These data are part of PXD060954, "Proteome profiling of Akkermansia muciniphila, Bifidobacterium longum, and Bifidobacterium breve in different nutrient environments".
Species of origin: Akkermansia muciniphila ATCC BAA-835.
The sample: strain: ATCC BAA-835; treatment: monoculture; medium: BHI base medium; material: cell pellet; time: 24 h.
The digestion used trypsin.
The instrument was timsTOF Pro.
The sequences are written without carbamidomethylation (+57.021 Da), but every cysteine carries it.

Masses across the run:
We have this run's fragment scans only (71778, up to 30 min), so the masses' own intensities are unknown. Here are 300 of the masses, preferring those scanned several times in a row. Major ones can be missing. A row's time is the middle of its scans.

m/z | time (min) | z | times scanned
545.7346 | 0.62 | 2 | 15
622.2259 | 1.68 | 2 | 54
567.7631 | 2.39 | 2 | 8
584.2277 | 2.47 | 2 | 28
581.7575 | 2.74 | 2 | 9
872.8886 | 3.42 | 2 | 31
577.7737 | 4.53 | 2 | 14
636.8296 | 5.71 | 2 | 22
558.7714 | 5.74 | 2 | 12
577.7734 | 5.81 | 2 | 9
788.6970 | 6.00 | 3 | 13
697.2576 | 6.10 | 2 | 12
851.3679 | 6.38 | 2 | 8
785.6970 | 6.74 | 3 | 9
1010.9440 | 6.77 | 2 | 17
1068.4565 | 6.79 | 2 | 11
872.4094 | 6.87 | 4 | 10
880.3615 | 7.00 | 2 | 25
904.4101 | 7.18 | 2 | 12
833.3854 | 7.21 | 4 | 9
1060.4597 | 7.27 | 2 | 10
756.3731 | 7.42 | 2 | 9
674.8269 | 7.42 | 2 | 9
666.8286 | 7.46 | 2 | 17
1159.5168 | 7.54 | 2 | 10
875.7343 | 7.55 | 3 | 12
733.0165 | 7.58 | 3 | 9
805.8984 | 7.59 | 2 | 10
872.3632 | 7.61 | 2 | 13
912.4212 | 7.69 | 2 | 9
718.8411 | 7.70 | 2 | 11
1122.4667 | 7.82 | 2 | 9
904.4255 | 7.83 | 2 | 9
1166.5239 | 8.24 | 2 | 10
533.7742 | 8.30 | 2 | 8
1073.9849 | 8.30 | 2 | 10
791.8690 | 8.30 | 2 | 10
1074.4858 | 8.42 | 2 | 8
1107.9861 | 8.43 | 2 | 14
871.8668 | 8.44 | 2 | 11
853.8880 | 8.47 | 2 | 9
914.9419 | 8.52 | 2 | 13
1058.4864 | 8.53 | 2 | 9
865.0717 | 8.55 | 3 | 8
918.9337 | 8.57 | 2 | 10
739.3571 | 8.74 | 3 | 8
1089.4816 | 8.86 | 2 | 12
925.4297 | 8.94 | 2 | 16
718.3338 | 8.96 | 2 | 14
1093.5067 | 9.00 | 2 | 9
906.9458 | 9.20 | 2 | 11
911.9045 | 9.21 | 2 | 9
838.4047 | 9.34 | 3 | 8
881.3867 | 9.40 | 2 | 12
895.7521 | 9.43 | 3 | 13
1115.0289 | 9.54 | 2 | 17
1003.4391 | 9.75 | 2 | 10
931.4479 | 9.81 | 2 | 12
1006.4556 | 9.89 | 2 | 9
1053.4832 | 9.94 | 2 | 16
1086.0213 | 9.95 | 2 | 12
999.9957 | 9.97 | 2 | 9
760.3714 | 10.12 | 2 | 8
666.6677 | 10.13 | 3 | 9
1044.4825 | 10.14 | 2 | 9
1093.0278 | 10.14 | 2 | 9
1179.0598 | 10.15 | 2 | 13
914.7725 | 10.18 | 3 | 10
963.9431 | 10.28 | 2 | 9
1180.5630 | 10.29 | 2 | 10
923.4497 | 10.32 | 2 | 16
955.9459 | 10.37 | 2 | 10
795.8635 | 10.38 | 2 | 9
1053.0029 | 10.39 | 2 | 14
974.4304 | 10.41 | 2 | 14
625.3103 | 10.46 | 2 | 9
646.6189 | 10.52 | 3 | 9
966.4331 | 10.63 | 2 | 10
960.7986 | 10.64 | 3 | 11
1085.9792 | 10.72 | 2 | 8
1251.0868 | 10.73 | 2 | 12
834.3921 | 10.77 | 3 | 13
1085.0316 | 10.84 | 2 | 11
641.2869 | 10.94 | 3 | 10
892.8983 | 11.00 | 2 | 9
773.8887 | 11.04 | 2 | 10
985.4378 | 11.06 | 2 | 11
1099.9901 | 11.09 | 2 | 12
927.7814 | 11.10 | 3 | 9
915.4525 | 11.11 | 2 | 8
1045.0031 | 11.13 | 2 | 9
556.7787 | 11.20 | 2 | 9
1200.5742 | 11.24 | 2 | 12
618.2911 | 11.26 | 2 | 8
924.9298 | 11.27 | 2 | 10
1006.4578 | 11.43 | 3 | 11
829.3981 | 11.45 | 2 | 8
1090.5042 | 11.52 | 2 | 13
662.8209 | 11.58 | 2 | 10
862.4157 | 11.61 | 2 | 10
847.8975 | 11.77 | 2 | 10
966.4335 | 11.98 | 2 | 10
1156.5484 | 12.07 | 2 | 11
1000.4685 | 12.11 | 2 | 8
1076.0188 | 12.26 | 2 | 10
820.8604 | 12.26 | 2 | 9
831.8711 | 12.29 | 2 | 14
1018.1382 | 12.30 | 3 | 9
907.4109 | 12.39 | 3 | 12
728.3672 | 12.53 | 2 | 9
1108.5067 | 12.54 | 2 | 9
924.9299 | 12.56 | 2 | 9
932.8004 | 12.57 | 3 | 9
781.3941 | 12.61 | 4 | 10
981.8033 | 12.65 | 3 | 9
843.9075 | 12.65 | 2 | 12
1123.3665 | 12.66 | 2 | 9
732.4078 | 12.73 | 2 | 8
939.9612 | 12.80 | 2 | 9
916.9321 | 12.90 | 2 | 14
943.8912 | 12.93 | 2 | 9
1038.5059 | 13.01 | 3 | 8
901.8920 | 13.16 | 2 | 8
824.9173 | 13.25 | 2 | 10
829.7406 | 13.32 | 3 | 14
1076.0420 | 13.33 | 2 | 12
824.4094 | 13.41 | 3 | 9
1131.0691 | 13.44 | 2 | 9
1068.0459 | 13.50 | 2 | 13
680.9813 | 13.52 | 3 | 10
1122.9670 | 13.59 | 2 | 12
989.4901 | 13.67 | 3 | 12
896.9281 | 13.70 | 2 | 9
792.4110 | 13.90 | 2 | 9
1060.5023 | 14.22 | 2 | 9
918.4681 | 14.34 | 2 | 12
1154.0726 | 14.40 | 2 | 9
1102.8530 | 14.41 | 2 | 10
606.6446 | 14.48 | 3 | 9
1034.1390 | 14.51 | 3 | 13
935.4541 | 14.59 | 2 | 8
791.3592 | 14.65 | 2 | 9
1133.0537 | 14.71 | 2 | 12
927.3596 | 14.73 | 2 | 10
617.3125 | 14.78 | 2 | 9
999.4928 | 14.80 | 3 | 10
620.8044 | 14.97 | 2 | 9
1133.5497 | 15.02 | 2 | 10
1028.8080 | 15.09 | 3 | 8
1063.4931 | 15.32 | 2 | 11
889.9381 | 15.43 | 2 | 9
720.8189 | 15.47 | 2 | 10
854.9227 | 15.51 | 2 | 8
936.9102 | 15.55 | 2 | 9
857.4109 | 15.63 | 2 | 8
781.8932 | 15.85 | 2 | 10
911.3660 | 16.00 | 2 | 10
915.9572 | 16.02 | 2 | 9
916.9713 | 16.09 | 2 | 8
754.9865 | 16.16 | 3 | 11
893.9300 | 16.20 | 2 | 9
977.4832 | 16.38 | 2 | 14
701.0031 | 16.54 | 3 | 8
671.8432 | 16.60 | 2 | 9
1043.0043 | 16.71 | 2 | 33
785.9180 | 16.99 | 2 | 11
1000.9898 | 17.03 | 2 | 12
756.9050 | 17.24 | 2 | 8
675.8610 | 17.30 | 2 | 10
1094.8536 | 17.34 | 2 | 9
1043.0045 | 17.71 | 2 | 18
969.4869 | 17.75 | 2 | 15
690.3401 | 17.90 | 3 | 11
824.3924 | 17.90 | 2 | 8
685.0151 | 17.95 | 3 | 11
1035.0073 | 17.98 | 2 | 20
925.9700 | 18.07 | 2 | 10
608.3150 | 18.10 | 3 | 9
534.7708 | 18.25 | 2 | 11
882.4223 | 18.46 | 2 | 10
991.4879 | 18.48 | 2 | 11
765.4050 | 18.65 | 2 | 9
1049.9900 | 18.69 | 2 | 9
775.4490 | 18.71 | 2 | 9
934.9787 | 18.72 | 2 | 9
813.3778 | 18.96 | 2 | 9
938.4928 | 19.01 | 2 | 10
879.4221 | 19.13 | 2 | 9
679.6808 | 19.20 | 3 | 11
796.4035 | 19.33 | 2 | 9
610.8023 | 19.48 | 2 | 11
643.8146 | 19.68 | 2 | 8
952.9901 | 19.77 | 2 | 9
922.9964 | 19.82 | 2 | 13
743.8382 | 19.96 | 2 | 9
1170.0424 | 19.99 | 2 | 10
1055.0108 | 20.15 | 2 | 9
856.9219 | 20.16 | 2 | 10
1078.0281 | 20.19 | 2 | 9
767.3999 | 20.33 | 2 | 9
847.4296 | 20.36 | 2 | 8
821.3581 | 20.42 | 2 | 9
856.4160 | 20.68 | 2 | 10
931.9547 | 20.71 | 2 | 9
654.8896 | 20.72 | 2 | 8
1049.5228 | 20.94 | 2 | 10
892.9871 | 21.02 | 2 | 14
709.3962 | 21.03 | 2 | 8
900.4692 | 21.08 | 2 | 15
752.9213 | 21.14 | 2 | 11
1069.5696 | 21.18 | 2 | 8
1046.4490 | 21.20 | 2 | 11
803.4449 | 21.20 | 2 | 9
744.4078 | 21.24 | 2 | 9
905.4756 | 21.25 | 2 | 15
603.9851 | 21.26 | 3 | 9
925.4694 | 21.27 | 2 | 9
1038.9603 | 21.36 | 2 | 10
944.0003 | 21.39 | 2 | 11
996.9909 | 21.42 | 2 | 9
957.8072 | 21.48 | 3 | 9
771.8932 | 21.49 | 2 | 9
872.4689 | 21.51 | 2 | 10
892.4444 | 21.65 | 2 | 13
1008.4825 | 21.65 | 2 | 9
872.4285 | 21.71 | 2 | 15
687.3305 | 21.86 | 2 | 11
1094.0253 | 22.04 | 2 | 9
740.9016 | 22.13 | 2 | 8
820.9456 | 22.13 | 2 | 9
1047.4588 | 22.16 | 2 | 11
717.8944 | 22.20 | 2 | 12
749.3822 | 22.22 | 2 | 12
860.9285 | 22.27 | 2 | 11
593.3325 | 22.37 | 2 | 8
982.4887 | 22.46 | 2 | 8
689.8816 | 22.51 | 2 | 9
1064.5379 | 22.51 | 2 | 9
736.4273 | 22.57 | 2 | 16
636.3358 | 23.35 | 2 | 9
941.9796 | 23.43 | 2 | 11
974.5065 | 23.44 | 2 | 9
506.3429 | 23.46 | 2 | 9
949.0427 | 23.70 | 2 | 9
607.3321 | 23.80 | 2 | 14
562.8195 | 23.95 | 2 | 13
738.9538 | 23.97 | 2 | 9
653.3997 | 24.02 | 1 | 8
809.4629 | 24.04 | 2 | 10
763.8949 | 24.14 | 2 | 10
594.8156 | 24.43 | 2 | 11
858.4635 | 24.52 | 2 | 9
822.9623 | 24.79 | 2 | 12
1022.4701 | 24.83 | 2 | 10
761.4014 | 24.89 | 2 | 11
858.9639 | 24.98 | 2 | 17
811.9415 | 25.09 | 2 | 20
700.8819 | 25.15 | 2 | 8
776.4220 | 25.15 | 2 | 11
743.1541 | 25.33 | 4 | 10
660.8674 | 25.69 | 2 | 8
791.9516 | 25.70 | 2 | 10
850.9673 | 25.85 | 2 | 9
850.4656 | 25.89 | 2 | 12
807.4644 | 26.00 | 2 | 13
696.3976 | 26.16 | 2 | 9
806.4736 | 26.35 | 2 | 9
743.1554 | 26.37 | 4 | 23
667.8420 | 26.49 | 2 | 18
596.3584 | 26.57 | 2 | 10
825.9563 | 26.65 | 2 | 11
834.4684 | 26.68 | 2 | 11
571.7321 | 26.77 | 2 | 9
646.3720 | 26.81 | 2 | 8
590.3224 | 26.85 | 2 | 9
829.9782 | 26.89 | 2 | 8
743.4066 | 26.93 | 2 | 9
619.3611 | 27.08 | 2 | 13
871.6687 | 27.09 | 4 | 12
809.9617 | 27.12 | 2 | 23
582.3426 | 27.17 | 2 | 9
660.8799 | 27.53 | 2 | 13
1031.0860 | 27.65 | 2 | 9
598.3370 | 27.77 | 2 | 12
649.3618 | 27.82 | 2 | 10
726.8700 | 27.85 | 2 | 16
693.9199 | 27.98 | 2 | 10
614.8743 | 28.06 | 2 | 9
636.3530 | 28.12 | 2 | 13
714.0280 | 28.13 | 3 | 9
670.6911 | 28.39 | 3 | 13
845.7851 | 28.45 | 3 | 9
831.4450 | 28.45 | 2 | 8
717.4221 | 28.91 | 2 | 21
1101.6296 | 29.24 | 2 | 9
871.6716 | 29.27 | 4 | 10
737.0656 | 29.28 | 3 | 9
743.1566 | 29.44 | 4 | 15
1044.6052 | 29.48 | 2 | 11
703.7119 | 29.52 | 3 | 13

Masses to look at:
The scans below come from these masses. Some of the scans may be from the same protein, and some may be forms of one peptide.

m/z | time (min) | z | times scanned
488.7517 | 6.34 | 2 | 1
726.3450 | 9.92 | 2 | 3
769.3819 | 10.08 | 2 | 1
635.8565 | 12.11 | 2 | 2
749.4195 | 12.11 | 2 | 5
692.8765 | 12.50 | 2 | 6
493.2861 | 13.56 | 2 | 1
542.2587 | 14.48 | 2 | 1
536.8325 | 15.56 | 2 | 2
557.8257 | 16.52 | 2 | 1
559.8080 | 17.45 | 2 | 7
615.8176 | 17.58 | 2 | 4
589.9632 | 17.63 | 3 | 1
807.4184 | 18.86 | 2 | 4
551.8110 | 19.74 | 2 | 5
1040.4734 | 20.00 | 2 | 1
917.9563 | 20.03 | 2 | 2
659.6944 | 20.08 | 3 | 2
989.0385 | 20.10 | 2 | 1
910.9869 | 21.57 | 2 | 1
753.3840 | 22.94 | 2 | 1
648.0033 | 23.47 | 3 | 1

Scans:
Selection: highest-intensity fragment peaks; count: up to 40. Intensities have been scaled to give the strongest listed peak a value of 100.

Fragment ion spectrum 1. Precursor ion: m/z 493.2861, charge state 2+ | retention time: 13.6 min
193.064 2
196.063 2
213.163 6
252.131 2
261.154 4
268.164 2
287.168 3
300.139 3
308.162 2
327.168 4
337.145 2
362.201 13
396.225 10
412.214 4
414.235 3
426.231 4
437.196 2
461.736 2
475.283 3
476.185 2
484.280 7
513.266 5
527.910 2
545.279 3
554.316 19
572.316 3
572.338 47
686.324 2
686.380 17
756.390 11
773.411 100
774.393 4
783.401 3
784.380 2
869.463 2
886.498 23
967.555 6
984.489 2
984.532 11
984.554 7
Ranked matches:
1) VLSNPLTNK: very high
Matched peaks:
- b2, 213.163
- y2, 261.154
- y3, 362.201
- b4-H2O, 396.225
- internal-LSNP, 412.214
- b4, 414.235
- internal-NPLT, 426.231
- y4, 475.283
- p-H2O^2, 484.280
- y5, 572.338
- y6, 686.380
- y7-NH3, 756.390
- y7, 773.411
- y8-NH3, 869.463
- y8, 886.498

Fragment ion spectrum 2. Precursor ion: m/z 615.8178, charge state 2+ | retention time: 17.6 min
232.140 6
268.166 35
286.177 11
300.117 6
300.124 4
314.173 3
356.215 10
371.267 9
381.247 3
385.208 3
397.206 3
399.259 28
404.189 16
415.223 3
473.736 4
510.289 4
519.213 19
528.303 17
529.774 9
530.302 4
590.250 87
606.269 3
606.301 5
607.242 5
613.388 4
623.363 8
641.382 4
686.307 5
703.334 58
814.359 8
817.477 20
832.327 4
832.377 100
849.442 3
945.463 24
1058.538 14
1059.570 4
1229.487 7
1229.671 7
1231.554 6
Ranked matches:
1) ATLIELADGDGR: very high
Matched peaks:
- y2, 232.140
- b3-H2O, 268.166
- b3, 286.177
- internal-LIE, 356.215
- a4, 371.267
- b4-H2O, 381.247
- b4, 399.259
- y4, 404.189
- b5-H2O, 510.289
- y5, 519.213
- b5, 528.303
- y10^2, 529.774
- y6, 590.250
- a6, 613.388
- b6, 641.382
- y7-NH3, 686.307
- y7, 703.334
- y8-H2O, 814.359
- y8, 832.377
- y9, 945.463
- y10, 1058.538

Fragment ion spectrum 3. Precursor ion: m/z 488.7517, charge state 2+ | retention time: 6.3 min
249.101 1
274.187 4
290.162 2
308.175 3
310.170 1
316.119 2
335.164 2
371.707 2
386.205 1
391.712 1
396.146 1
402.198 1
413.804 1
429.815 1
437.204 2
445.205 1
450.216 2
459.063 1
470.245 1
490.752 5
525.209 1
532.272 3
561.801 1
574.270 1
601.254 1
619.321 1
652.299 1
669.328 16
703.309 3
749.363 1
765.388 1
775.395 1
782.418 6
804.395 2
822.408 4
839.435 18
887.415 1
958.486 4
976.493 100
Ranked matches:
1) HGLHEEVR: very high
Matched peaks:
- y2, 274.187
- b3-H2O, 290.162
- b3, 308.175
- y5^2, 335.164
- y3-NH3, 386.205
- y6^2, 391.712
- y4, 532.272
- b5, 574.270
- y5-NH3, 652.299
- y5, 669.328
- b6, 703.309
- y6-NH3, 765.388
- y6, 782.418
- y7-NH3, 822.408
- y7, 839.435
- p, 976.493

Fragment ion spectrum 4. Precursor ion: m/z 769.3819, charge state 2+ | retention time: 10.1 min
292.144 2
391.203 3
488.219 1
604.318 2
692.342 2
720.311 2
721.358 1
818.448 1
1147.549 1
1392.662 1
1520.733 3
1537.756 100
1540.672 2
Ranked matches:
1) PGHVNVTLSNEGADK: high
Matched peaks:
- b4, 391.203
- b5-NH3, 488.219
- b6, 604.318
- y13^2, 692.342
- y7, 720.311
- b8, 818.448
- y11, 1147.549
- p, 1537.756

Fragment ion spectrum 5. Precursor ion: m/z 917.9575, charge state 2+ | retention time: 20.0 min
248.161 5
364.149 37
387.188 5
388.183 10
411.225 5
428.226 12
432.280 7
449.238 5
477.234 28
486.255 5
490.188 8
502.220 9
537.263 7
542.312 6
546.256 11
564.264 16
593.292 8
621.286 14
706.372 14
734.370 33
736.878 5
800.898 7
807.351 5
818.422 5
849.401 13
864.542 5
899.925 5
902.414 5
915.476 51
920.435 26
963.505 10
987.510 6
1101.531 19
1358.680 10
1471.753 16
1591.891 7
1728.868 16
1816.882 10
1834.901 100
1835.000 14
Ranked matches:
1) SFEISGLDAPGEAEALTK: very high
Matched peaks:
- y2, 248.161
- b3, 364.149
- internal-EISG, 387.188
- y4, 432.280
- y9-H2O^2, 449.238
- b4, 477.234
- b5-H2O, 546.256
- b5, 564.264
- a6, 593.292
- b6, 621.286
- a7, 706.372
- b7, 734.370
- y16^2, 800.898
- y8, 818.422
- b8, 849.401
- b9-H2O, 902.414
- y9, 915.476
- b9, 920.435
- y11, 1101.531
- y14, 1358.680
- y15, 1471.753
- p, 1834.901

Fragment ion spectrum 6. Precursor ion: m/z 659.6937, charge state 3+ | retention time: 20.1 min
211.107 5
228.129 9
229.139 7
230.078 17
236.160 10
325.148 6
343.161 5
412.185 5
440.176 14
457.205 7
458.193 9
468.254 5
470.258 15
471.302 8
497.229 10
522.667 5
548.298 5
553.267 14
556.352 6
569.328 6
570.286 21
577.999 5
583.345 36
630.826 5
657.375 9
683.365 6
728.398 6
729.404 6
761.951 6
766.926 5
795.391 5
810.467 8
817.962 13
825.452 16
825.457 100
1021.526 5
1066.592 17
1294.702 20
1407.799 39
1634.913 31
Ranked matches:
1) DNLNLIEVQIPAADPAKR: very high
Matched peaks:
- b2, 230.078
- y4^2, 236.160
- b3-H2O, 325.148
- b3, 343.161
- b4-NH3, 440.176
- b4, 457.205
- internal-NLIE, 470.258
- y4, 471.302
- b5-NH3, 553.267
- b5, 570.286
- y11^2, 583.345
- y6, 657.375
- b6, 683.365
- y7, 728.398
- b7-NH3, 795.391
- y15^2, 817.962
- y8, 825.457
- b9-H2O, 1021.526
- y10, 1066.592
- y12, 1294.702
- y13, 1407.799
- y15, 1634.913

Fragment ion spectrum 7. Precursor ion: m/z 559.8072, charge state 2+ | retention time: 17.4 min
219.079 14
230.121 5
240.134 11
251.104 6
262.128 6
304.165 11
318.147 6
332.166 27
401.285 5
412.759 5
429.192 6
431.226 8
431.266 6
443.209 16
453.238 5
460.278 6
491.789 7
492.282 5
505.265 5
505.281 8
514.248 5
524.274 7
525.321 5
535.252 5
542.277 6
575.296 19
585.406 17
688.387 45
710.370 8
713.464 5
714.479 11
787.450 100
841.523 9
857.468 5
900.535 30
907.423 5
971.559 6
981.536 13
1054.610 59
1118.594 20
Ranked matches:
1) M[+15.9949]AIVLDDVVK: very high
Matched peaks:
- b2, 219.079
- a3, 304.165
- b3, 332.166
- b4, 431.226
- internal-VLDD, 443.209
- y4, 460.278
- y5, 575.296
- y6, 688.387
- b7-CH4SO, 710.370
- y7, 787.450
- y8, 900.535
- y9, 971.559

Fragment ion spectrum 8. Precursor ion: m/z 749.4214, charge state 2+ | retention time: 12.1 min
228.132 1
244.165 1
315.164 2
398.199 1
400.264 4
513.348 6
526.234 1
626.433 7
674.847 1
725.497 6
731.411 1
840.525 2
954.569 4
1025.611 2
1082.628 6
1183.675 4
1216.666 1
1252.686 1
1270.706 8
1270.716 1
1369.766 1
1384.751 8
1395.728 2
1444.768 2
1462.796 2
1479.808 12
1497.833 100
Ranked matches:
1) LNSTGANDVIIRPK: very high
Matched peaks:
- b2, 228.132
- y2, 244.165
- b3, 315.164
- b4-H2O, 398.199
- y3, 400.264
- y4, 513.348
- y5, 626.433
- y6, 725.497
- y7, 840.525
- y8, 954.569
- y9, 1025.611
- y10, 1082.628
- y11, 1183.675
- y12-H2O, 1252.686
- y12, 1270.716
- y13, 1384.751
- p, 1497.833

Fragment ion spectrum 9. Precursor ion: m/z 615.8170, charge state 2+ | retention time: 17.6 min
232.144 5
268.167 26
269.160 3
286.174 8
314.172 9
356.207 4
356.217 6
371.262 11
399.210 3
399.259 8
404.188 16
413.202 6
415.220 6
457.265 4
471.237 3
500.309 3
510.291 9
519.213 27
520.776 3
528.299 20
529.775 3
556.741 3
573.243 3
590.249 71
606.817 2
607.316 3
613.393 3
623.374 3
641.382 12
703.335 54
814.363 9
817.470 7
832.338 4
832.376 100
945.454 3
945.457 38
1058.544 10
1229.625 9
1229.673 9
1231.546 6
Same precursor as scan 2 and at about the same time. Recurring here: that scan's y4, y5, y6, y7, y8, y9, y10 and y10^2.
Ranked matches:
1) ATLIELADGDGR: very high
Matched peaks:
- b3-H2O, 268.167
- b3, 286.174
- internal-ELA, 314.172
- internal-LIE, 356.217
- a4, 371.262
- b4, 399.259
- y4, 404.188
- internal-TLIE, 457.265
- a5, 500.309
- b5-H2O, 510.291
- y5, 519.213
- b5, 528.299
- y10^2, 529.775
- y6, 590.249
- p-H2O^2, 606.817
- p-H2O^2 isotope, 607.316
- a6, 613.393
- b6-H2O, 623.374
- b6, 641.382
- y7, 703.335
- y8-H2O, 814.363
- y8, 832.376
- y9, 945.457
- y10, 1058.544

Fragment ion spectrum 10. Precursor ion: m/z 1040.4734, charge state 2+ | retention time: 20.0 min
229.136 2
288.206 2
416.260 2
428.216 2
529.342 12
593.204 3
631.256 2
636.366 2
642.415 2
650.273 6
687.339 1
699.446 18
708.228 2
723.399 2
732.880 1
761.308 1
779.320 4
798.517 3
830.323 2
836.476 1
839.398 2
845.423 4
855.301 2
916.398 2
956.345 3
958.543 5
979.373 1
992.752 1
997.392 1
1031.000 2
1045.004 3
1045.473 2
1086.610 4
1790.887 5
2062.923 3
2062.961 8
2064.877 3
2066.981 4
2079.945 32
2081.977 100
Ranked matches:
1) DCLGM[+15.9949]DFTGGSSISYLVNK: high
Matched peaks:
- b5, 593.204
- y5, 636.366
- b6, 708.228
- y6, 723.399
- y7, 836.476
- b7, 855.301
- b8, 956.345

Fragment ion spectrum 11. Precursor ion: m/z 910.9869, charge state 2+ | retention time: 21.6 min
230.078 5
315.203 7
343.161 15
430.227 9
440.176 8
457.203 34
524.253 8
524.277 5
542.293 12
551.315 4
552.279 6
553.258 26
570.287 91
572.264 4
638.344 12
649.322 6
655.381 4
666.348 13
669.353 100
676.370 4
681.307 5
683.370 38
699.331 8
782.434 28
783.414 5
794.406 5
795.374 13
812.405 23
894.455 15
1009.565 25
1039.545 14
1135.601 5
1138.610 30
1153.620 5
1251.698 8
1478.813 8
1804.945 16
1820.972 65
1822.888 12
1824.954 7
Relative to scan 6, the neutral mass is about 156.10 Da lighter. The peaks in common include scan 6's b2, b3, b4, b5 and b6. Shifted by that mass: that scan's y4 to 315.203 (y3 here), y8 to 669.353 (y7 here), y12 to 1138.610 (y11 here), y13 to 1251.698 (y12 here), y15 to 1478.813 (y14 here).
Ranked matches:
1) DNLNLIEVQIPAADPAK: very high
Matched peaks:
- b2, 230.078
- y3, 315.203
- b3, 343.161
- y4, 430.227
- b4-NH3, 440.176
- b4, 457.203
- a5, 542.293
- b5-H2O, 552.279
- b5-NH3, 553.258
- b5, 570.287
- b6-NH3, 666.348
- y7, 669.353
- b6, 683.370
- y8, 782.434
- b7-H2O, 794.406
- b7-NH3, 795.374
- b7, 812.405
- b8-NH3, 894.455
- y10, 1009.565
- b9, 1039.545
- b10-NH3, 1135.601
- y11, 1138.610
- y12, 1251.698
- y14, 1478.813
- p, 1820.972

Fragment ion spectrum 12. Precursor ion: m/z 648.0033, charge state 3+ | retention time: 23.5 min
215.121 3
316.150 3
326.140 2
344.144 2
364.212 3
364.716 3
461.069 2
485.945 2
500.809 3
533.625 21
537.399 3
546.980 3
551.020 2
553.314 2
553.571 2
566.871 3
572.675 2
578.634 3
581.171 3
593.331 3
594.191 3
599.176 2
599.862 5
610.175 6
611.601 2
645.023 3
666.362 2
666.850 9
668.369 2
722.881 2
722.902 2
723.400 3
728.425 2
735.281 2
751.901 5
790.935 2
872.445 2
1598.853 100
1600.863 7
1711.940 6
Ranked matches:
1) DDIPGLFSALADRPLADR: high
Matched peaks:
- a3, 316.150
- b3, 344.144
- y6^2, 364.212
- y15^3, 533.625
- y5-H2O, 553.314
- y12^2, 666.362
- y13^2, 722.902
- y13^2 isotope, 723.400
- y15-H2O^2, 790.935
- y15, 1598.853
- y16, 1711.940

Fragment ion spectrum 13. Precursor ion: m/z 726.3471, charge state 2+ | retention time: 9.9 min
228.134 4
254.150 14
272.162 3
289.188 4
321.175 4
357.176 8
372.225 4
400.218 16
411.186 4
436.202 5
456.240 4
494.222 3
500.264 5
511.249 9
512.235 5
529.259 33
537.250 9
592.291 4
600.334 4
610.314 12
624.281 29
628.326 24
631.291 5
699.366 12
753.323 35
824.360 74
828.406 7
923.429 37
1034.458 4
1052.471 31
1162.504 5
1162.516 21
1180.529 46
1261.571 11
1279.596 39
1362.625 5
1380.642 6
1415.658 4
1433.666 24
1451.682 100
Ranked matches:
1) ATVQEVAESTDSSK: very high
Matched peaks:
- internal-VQ, 228.134
- b3-H2O, 254.150
- b3, 272.162
- y3, 321.175
- internal-VQE, 357.176
- a4, 372.225
- b4, 400.218
- y4, 436.202
- b5-H2O, 511.249
- b5-NH3, 512.235
- b5, 529.259
- y5, 537.250
- a6, 600.334
- b6-H2O, 610.314
- y6, 624.281
- b6, 628.326
- y12-H2O^2, 631.291
- b7, 699.366
- y7, 753.323
- y8, 824.360
- b8, 828.406
- y9, 923.429
- y10-H2O, 1034.458
- y10, 1052.471
- y11-H2O, 1162.516
- y11, 1180.529
- y12, 1279.596
- y13-H2O, 1362.625
- y13, 1380.642
- p, 1451.682

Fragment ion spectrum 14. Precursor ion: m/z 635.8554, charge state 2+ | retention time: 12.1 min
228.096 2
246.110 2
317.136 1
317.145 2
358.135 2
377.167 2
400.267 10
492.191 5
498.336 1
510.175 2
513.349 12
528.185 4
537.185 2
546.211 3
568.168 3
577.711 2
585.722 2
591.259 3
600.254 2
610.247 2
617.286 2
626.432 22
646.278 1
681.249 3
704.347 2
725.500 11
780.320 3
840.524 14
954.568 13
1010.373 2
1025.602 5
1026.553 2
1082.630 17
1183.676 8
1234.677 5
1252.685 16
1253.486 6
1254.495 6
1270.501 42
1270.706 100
Compared with scan 8, this peptide measures about 227.13 Da lighter. The peaks in common include scan 8's y4, y5, y6, y7, y8, y9, y10 and y11.
Ranked matches:
1) STGANDVIIRPK: very high
Matched peaks:
- b3-H2O, 228.096
- b3, 246.110
- b4, 317.145
- internal-GAND, 358.135
- y3, 400.267
- y4, 513.349
- b6, 546.211
- y5, 626.432
- y6, 725.500
- y7, 840.524
- y8, 954.568
- y9, 1025.602
- y10, 1082.630
- y11, 1183.676
- p, 1270.706

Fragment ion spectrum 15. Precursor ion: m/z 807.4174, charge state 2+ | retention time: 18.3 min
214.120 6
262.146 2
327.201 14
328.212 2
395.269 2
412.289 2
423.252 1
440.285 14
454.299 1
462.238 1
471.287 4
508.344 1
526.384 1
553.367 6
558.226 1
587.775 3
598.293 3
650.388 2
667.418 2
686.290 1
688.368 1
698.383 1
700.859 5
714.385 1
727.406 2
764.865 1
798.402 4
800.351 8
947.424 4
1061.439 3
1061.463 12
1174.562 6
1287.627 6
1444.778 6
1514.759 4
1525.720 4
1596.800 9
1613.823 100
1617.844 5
Ranked matches:
1) VNILINFSDHAQDK: very high
Matched peaks:
- b2, 214.120
- b3, 327.201
- a4, 412.289
- b4, 440.285
- internal-NILI, 454.299
- b5, 553.367
- y10^2, 587.775
- y5, 598.293
- b6-NH3, 650.388
- b6, 667.418
- y12^2, 700.859
- p-H2O^2, 798.402
- y7, 800.351
- y8, 947.424
- y9, 1061.463
- y10, 1174.562
- y11, 1287.627
- y13, 1514.759
- p, 1613.823

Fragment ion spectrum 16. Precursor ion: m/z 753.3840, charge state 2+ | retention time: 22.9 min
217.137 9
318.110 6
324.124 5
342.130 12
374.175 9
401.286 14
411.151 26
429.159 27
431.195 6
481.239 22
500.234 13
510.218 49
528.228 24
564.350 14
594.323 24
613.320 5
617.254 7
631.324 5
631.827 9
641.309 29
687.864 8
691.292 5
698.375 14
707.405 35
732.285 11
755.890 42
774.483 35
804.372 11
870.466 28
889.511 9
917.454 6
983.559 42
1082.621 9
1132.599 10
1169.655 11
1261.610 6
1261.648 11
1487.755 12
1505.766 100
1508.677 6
Ranked matches:
1) MLEGGEDPLYLLR: very high
Matched peaks:
- a2, 217.137
- internal-EDP, 342.130
- b3, 374.175
- y3, 401.286
- b4, 431.195
- y4, 564.350
- b6, 617.254
- y11^2, 631.324
- y12^2, 687.864
- b7, 732.285
- y6, 774.483
- y7, 889.511
- y10, 1132.599
- y11, 1261.648
- p, 1505.766

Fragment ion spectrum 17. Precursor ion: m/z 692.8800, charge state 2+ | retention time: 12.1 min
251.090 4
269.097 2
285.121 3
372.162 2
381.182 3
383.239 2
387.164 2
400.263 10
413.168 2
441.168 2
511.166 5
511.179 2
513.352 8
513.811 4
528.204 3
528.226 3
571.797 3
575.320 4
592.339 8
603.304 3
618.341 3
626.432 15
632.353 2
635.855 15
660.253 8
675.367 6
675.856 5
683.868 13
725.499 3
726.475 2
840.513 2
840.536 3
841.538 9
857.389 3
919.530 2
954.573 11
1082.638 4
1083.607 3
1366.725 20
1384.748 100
Relative to scan 8, the neutral mass is about 113.08 Da lighter. Shared peaks include scan 8's y3, y4, y5, y6, y7, y8 and y10.
Ranked matches:
1) NSTGANDVIIRPK: very high
Matched peaks:
- b3-H2O, 285.121
- y3-NH3, 383.239
- y3, 400.263
- b5-H2O, 413.168
- y4, 513.352
- b6-NH3, 528.204
- y11^2, 592.339
- y5, 626.432
- y12^2, 635.855
- b7, 660.253
- p-H2O^2, 683.868
- y6, 725.499
- y7, 840.536
- y8, 954.573
- y10, 1082.638
- p, 1384.748

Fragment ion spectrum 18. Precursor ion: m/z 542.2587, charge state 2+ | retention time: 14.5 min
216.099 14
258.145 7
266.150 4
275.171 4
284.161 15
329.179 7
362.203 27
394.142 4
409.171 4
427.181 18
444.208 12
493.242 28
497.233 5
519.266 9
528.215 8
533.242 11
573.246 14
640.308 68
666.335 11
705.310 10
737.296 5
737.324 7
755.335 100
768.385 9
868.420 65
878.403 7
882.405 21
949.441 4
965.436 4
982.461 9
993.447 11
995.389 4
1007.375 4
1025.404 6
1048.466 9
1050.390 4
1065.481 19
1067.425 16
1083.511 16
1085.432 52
Ranked matches:
1) TNIDFMSQK: very high
Matched peaks:
- b2, 216.099
- y2-NH3, 258.145
- y2, 275.171
- b3, 329.179
- y3, 362.203
- internal-DFM, 394.142
- b4-NH3, 427.181
- b4, 444.208
- y4, 493.242
- y5, 640.308
- y6-H2O, 737.324
- y6, 755.335
- y7, 868.420
- y8-NH3, 965.436
- y8, 982.461
- p, 1083.511

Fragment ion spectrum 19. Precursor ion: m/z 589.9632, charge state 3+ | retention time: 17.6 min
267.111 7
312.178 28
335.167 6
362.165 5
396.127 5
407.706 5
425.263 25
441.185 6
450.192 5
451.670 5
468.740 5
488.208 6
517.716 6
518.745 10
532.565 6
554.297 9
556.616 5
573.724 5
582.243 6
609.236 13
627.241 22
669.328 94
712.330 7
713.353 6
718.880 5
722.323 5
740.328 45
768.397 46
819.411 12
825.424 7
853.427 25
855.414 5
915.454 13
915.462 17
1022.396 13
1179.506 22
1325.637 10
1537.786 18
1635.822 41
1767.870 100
Ranked matches:
1) [-18.0106]-EYGHGTLLFVDEIHR: moderate
Matched peaks:
- y2, 312.178
- y5^2, 335.167
- y3, 425.263
- y4, 554.297
- b6-H2O, 609.236
- b6, 627.241
- y5, 669.328
- y12^2, 718.880
- b7-H2O, 722.323
- b7, 740.328
- y6, 768.397
- a8, 825.424
- b8, 853.427
- y7, 915.462
- b12-H2O, 1325.637
- p, 1767.870

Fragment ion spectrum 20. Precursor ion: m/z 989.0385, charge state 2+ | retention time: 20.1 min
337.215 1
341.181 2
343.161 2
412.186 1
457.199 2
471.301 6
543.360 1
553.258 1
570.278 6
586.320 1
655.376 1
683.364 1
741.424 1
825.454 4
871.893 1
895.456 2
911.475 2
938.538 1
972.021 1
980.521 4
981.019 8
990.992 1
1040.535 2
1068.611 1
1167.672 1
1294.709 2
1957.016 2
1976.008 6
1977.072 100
The same neutral mass as scan 6, at another charge and at about the same time. Recurring here: scan 6's b3, b4, b5, b6, y4, y8 and y12.
Ranked matches:
1) DNLNLIEVQIPAADPAKR: very high
Matched peaks:
- b3, 343.161
- b4, 457.199
- y4, 471.301
- b5-NH3, 553.258
- b5, 570.278
- y5, 586.320
- a6, 655.376
- b6, 683.364
- y8, 825.454
- b8, 911.475
- y9, 938.538
- p-NH3^2, 980.521
- p-NH3^2 isotope, 981.019
- y12, 1294.709
- p, 1977.072

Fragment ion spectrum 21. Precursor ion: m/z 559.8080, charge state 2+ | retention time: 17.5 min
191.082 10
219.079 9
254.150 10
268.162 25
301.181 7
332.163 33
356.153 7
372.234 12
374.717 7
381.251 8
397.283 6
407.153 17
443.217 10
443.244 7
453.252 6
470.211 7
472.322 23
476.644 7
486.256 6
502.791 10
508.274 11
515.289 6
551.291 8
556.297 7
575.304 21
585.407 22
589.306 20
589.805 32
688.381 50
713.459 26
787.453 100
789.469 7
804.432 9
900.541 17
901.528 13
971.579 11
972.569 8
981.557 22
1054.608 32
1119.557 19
The same precursor as scan 7 and at about the same time. Shared peaks include scan 7's b2, b3, y5, y6, y7, y8 and y9.
Ranked matches:
1) M[+15.9949]AIVLDDVVK: very high
Matched peaks:
- a2, 191.082
- b2, 219.079
- b3, 332.163
- internal-AIVL, 397.283
- y4-NH3, 443.244
- p-NH3^2, 551.291
- y5, 575.304
- y6, 688.381
- y7, 787.453
- y8, 900.541
- y9, 971.579

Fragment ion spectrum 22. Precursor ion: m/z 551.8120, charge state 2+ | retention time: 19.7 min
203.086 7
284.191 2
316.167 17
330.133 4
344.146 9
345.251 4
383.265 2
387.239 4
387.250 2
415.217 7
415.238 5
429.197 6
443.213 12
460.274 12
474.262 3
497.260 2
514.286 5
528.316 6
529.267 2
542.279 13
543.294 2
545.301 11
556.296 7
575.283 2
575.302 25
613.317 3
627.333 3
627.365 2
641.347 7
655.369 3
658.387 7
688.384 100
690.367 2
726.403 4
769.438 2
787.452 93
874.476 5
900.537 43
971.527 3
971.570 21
Relative to scan 7, this peptide measures about 15.99 Da lighter. Shared peaks include that scan's y4, y5, y6, y7, y8 and y9. Moved by the same mass: that scan's b2 to 203.086, b3 to 316.167, b4 to 415.238.
Ranked matches:
1) MAIVLDDVVK: very high
Matched peaks:
- b2, 203.086
- b3, 316.167
- internal-LDD, 344.146
- y3, 345.251
- a4, 387.239
- b4, 415.238
- internal-DDVV, 429.197
- internal-VLDD, 443.213
- y4, 460.274
- b5, 528.316
- p-NH3^2, 543.294
- y5, 575.302
- y6, 688.384
- y7-H2O, 769.438
- y7, 787.452
- y8, 900.537
- y9, 971.570

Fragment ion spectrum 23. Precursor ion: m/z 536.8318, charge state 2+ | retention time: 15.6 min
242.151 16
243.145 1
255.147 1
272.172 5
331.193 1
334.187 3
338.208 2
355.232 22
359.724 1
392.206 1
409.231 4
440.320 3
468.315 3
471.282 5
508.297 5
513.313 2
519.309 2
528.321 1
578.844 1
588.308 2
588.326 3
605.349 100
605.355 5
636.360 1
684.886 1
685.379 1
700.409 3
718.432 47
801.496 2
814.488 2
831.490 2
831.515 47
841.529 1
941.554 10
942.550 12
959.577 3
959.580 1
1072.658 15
Ranked matches:
1) LQILPVHPR: very high
Matched peaks:
- b2, 242.151
- y2-NH3, 255.147
- y2, 272.172
- internal-PVH, 334.187
- b3-NH3, 338.208
- b3, 355.232
- y6^2, 359.724
- y3-NH3, 392.206
- y3, 409.231
- a4, 440.320
- b4, 468.315
- y4, 508.297
- p-NH3^2, 528.321
- y5-NH3, 588.326
- y5, 605.349
- y6, 718.432
- b7, 801.496
- y7-NH3, 814.488
- y7, 831.515
- y8-NH3, 942.550
- y8, 959.577
- p, 1072.658

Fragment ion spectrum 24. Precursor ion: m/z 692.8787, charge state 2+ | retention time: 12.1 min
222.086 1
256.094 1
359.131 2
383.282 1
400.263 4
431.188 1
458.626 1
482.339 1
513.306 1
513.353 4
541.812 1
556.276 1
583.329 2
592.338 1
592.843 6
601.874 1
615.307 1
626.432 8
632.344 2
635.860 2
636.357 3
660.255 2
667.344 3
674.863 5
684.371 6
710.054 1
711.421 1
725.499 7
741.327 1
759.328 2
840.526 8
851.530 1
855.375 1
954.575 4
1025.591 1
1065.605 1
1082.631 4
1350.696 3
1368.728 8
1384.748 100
The same precursor as scan 17 and at about the same time. Shared peaks include that scan's y4, y5, y6, y7, y8, y10, y11^2 and y12^2.
Ranked matches:
1) NSTGANDVIIRPK: very high
Matched peaks:
- y3, 400.263
- b5, 431.188
- internal-VIIR, 482.339
- y9^2, 513.306
- y4, 513.353
- y10^2, 541.812
- y11-H2O^2, 583.329
- y11^2, 592.338
- y5, 626.432
- y12^2, 635.860
- y12^2 isotope, 636.357
- b7, 660.255
- p-NH3^2, 684.371
- y6, 725.499
- b8-H2O, 741.327
- b8, 759.328
- y7, 840.526
- b9-NH3, 855.375
- y8, 954.575
- y9, 1025.591
- y10-NH3, 1065.605
- y10, 1082.631
- p, 1384.748

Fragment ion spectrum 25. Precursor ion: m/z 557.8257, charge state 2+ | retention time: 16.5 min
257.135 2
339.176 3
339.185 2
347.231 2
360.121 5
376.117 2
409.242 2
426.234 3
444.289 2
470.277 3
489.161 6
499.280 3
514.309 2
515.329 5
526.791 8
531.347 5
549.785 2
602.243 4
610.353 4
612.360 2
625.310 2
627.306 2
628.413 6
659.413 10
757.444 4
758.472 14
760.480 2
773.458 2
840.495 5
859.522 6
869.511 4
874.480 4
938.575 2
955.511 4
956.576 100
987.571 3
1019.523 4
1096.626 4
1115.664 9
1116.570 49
Ranked matches:
1) SAPTVQAILSK: very high
Matched peaks:
- y3, 347.231
- internal-PTVQ, 426.234
- y9-NH3^2, 470.277
- y10^2, 514.309
- y5, 531.347
- internal-PTVQAI, 610.353
- y6, 659.413
- y7, 758.472
- y8, 859.522
- y9-H2O, 938.575
- y9, 956.576

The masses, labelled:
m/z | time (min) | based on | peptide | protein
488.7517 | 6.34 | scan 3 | HGLHEEVR | secD
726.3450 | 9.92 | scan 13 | ATVQEVAESTDSSK | secD
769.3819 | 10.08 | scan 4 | PGHVNVTLSNEGADK | secD
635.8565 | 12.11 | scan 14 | STGANDVIIRPK | secD
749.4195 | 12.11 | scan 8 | LNSTGANDVIIRPK | secD
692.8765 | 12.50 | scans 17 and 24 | NSTGANDVIIRPK | secD
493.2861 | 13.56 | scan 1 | VLSNPLTNK | secD
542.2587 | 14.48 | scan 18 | TNIDFMSQK | secD
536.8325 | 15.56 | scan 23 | LQILPVHPR | secD
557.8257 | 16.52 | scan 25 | SAPTVQAILSK | secD
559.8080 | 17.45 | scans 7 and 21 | M[+15.9949]AIVLDDVVK | secD
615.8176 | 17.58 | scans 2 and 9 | ATLIELADGDGR | Replication-associated recombination protein A (B2UM42)
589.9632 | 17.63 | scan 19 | [-18.0106]-EYGHGTLLFVDEIHR (uncertain) | Replication-associated recombination protein A (B2UM42), if the peptide is right
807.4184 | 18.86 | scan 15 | VNILINFSDHAQDK | secD
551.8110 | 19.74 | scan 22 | MAIVLDDVVK | secD
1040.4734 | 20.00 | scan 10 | DCLGM[+15.9949]DFTGGSSISYLVNK | secD
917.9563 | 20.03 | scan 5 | SFEISGLDAPGEAEALTK | secD
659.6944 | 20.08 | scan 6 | DNLNLIEVQIPAADPAKR | secD
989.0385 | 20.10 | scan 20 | DNLNLIEVQIPAADPAKR | secD
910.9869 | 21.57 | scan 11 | DNLNLIEVQIPAADPAK | secD
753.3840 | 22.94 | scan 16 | MLEGGEDPLYLLR | Replication-associated recombination protein A (B2UM42)
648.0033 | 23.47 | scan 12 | DDIPGLFSALADRPLADR | Replication-associated recombination protein A (B2UM42)

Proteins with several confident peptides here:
- Scans 1, 3, 4, 5, 6, 7, 8, 10, 11, 13, 14, 15, 17, 18, 20, 21, 22, 23, 24 and 25: 16 peptides of Multifunctional fusion protein (secD, B2UL50). These scans cover residues 110-123, 126-143, 156-164, 221-235, 250-297, 487-495, 519-537, 558-585 and 779-786 of its 793 residues.
- Scans 2, 9, 12 and 16: 3 peptides of Replication-associated recombination protein A (Amuc_1668, B2UM42). These scans cover residues 8-25, 199-210 and 278-290 of its 463 residues. Scan 19 may belong here too.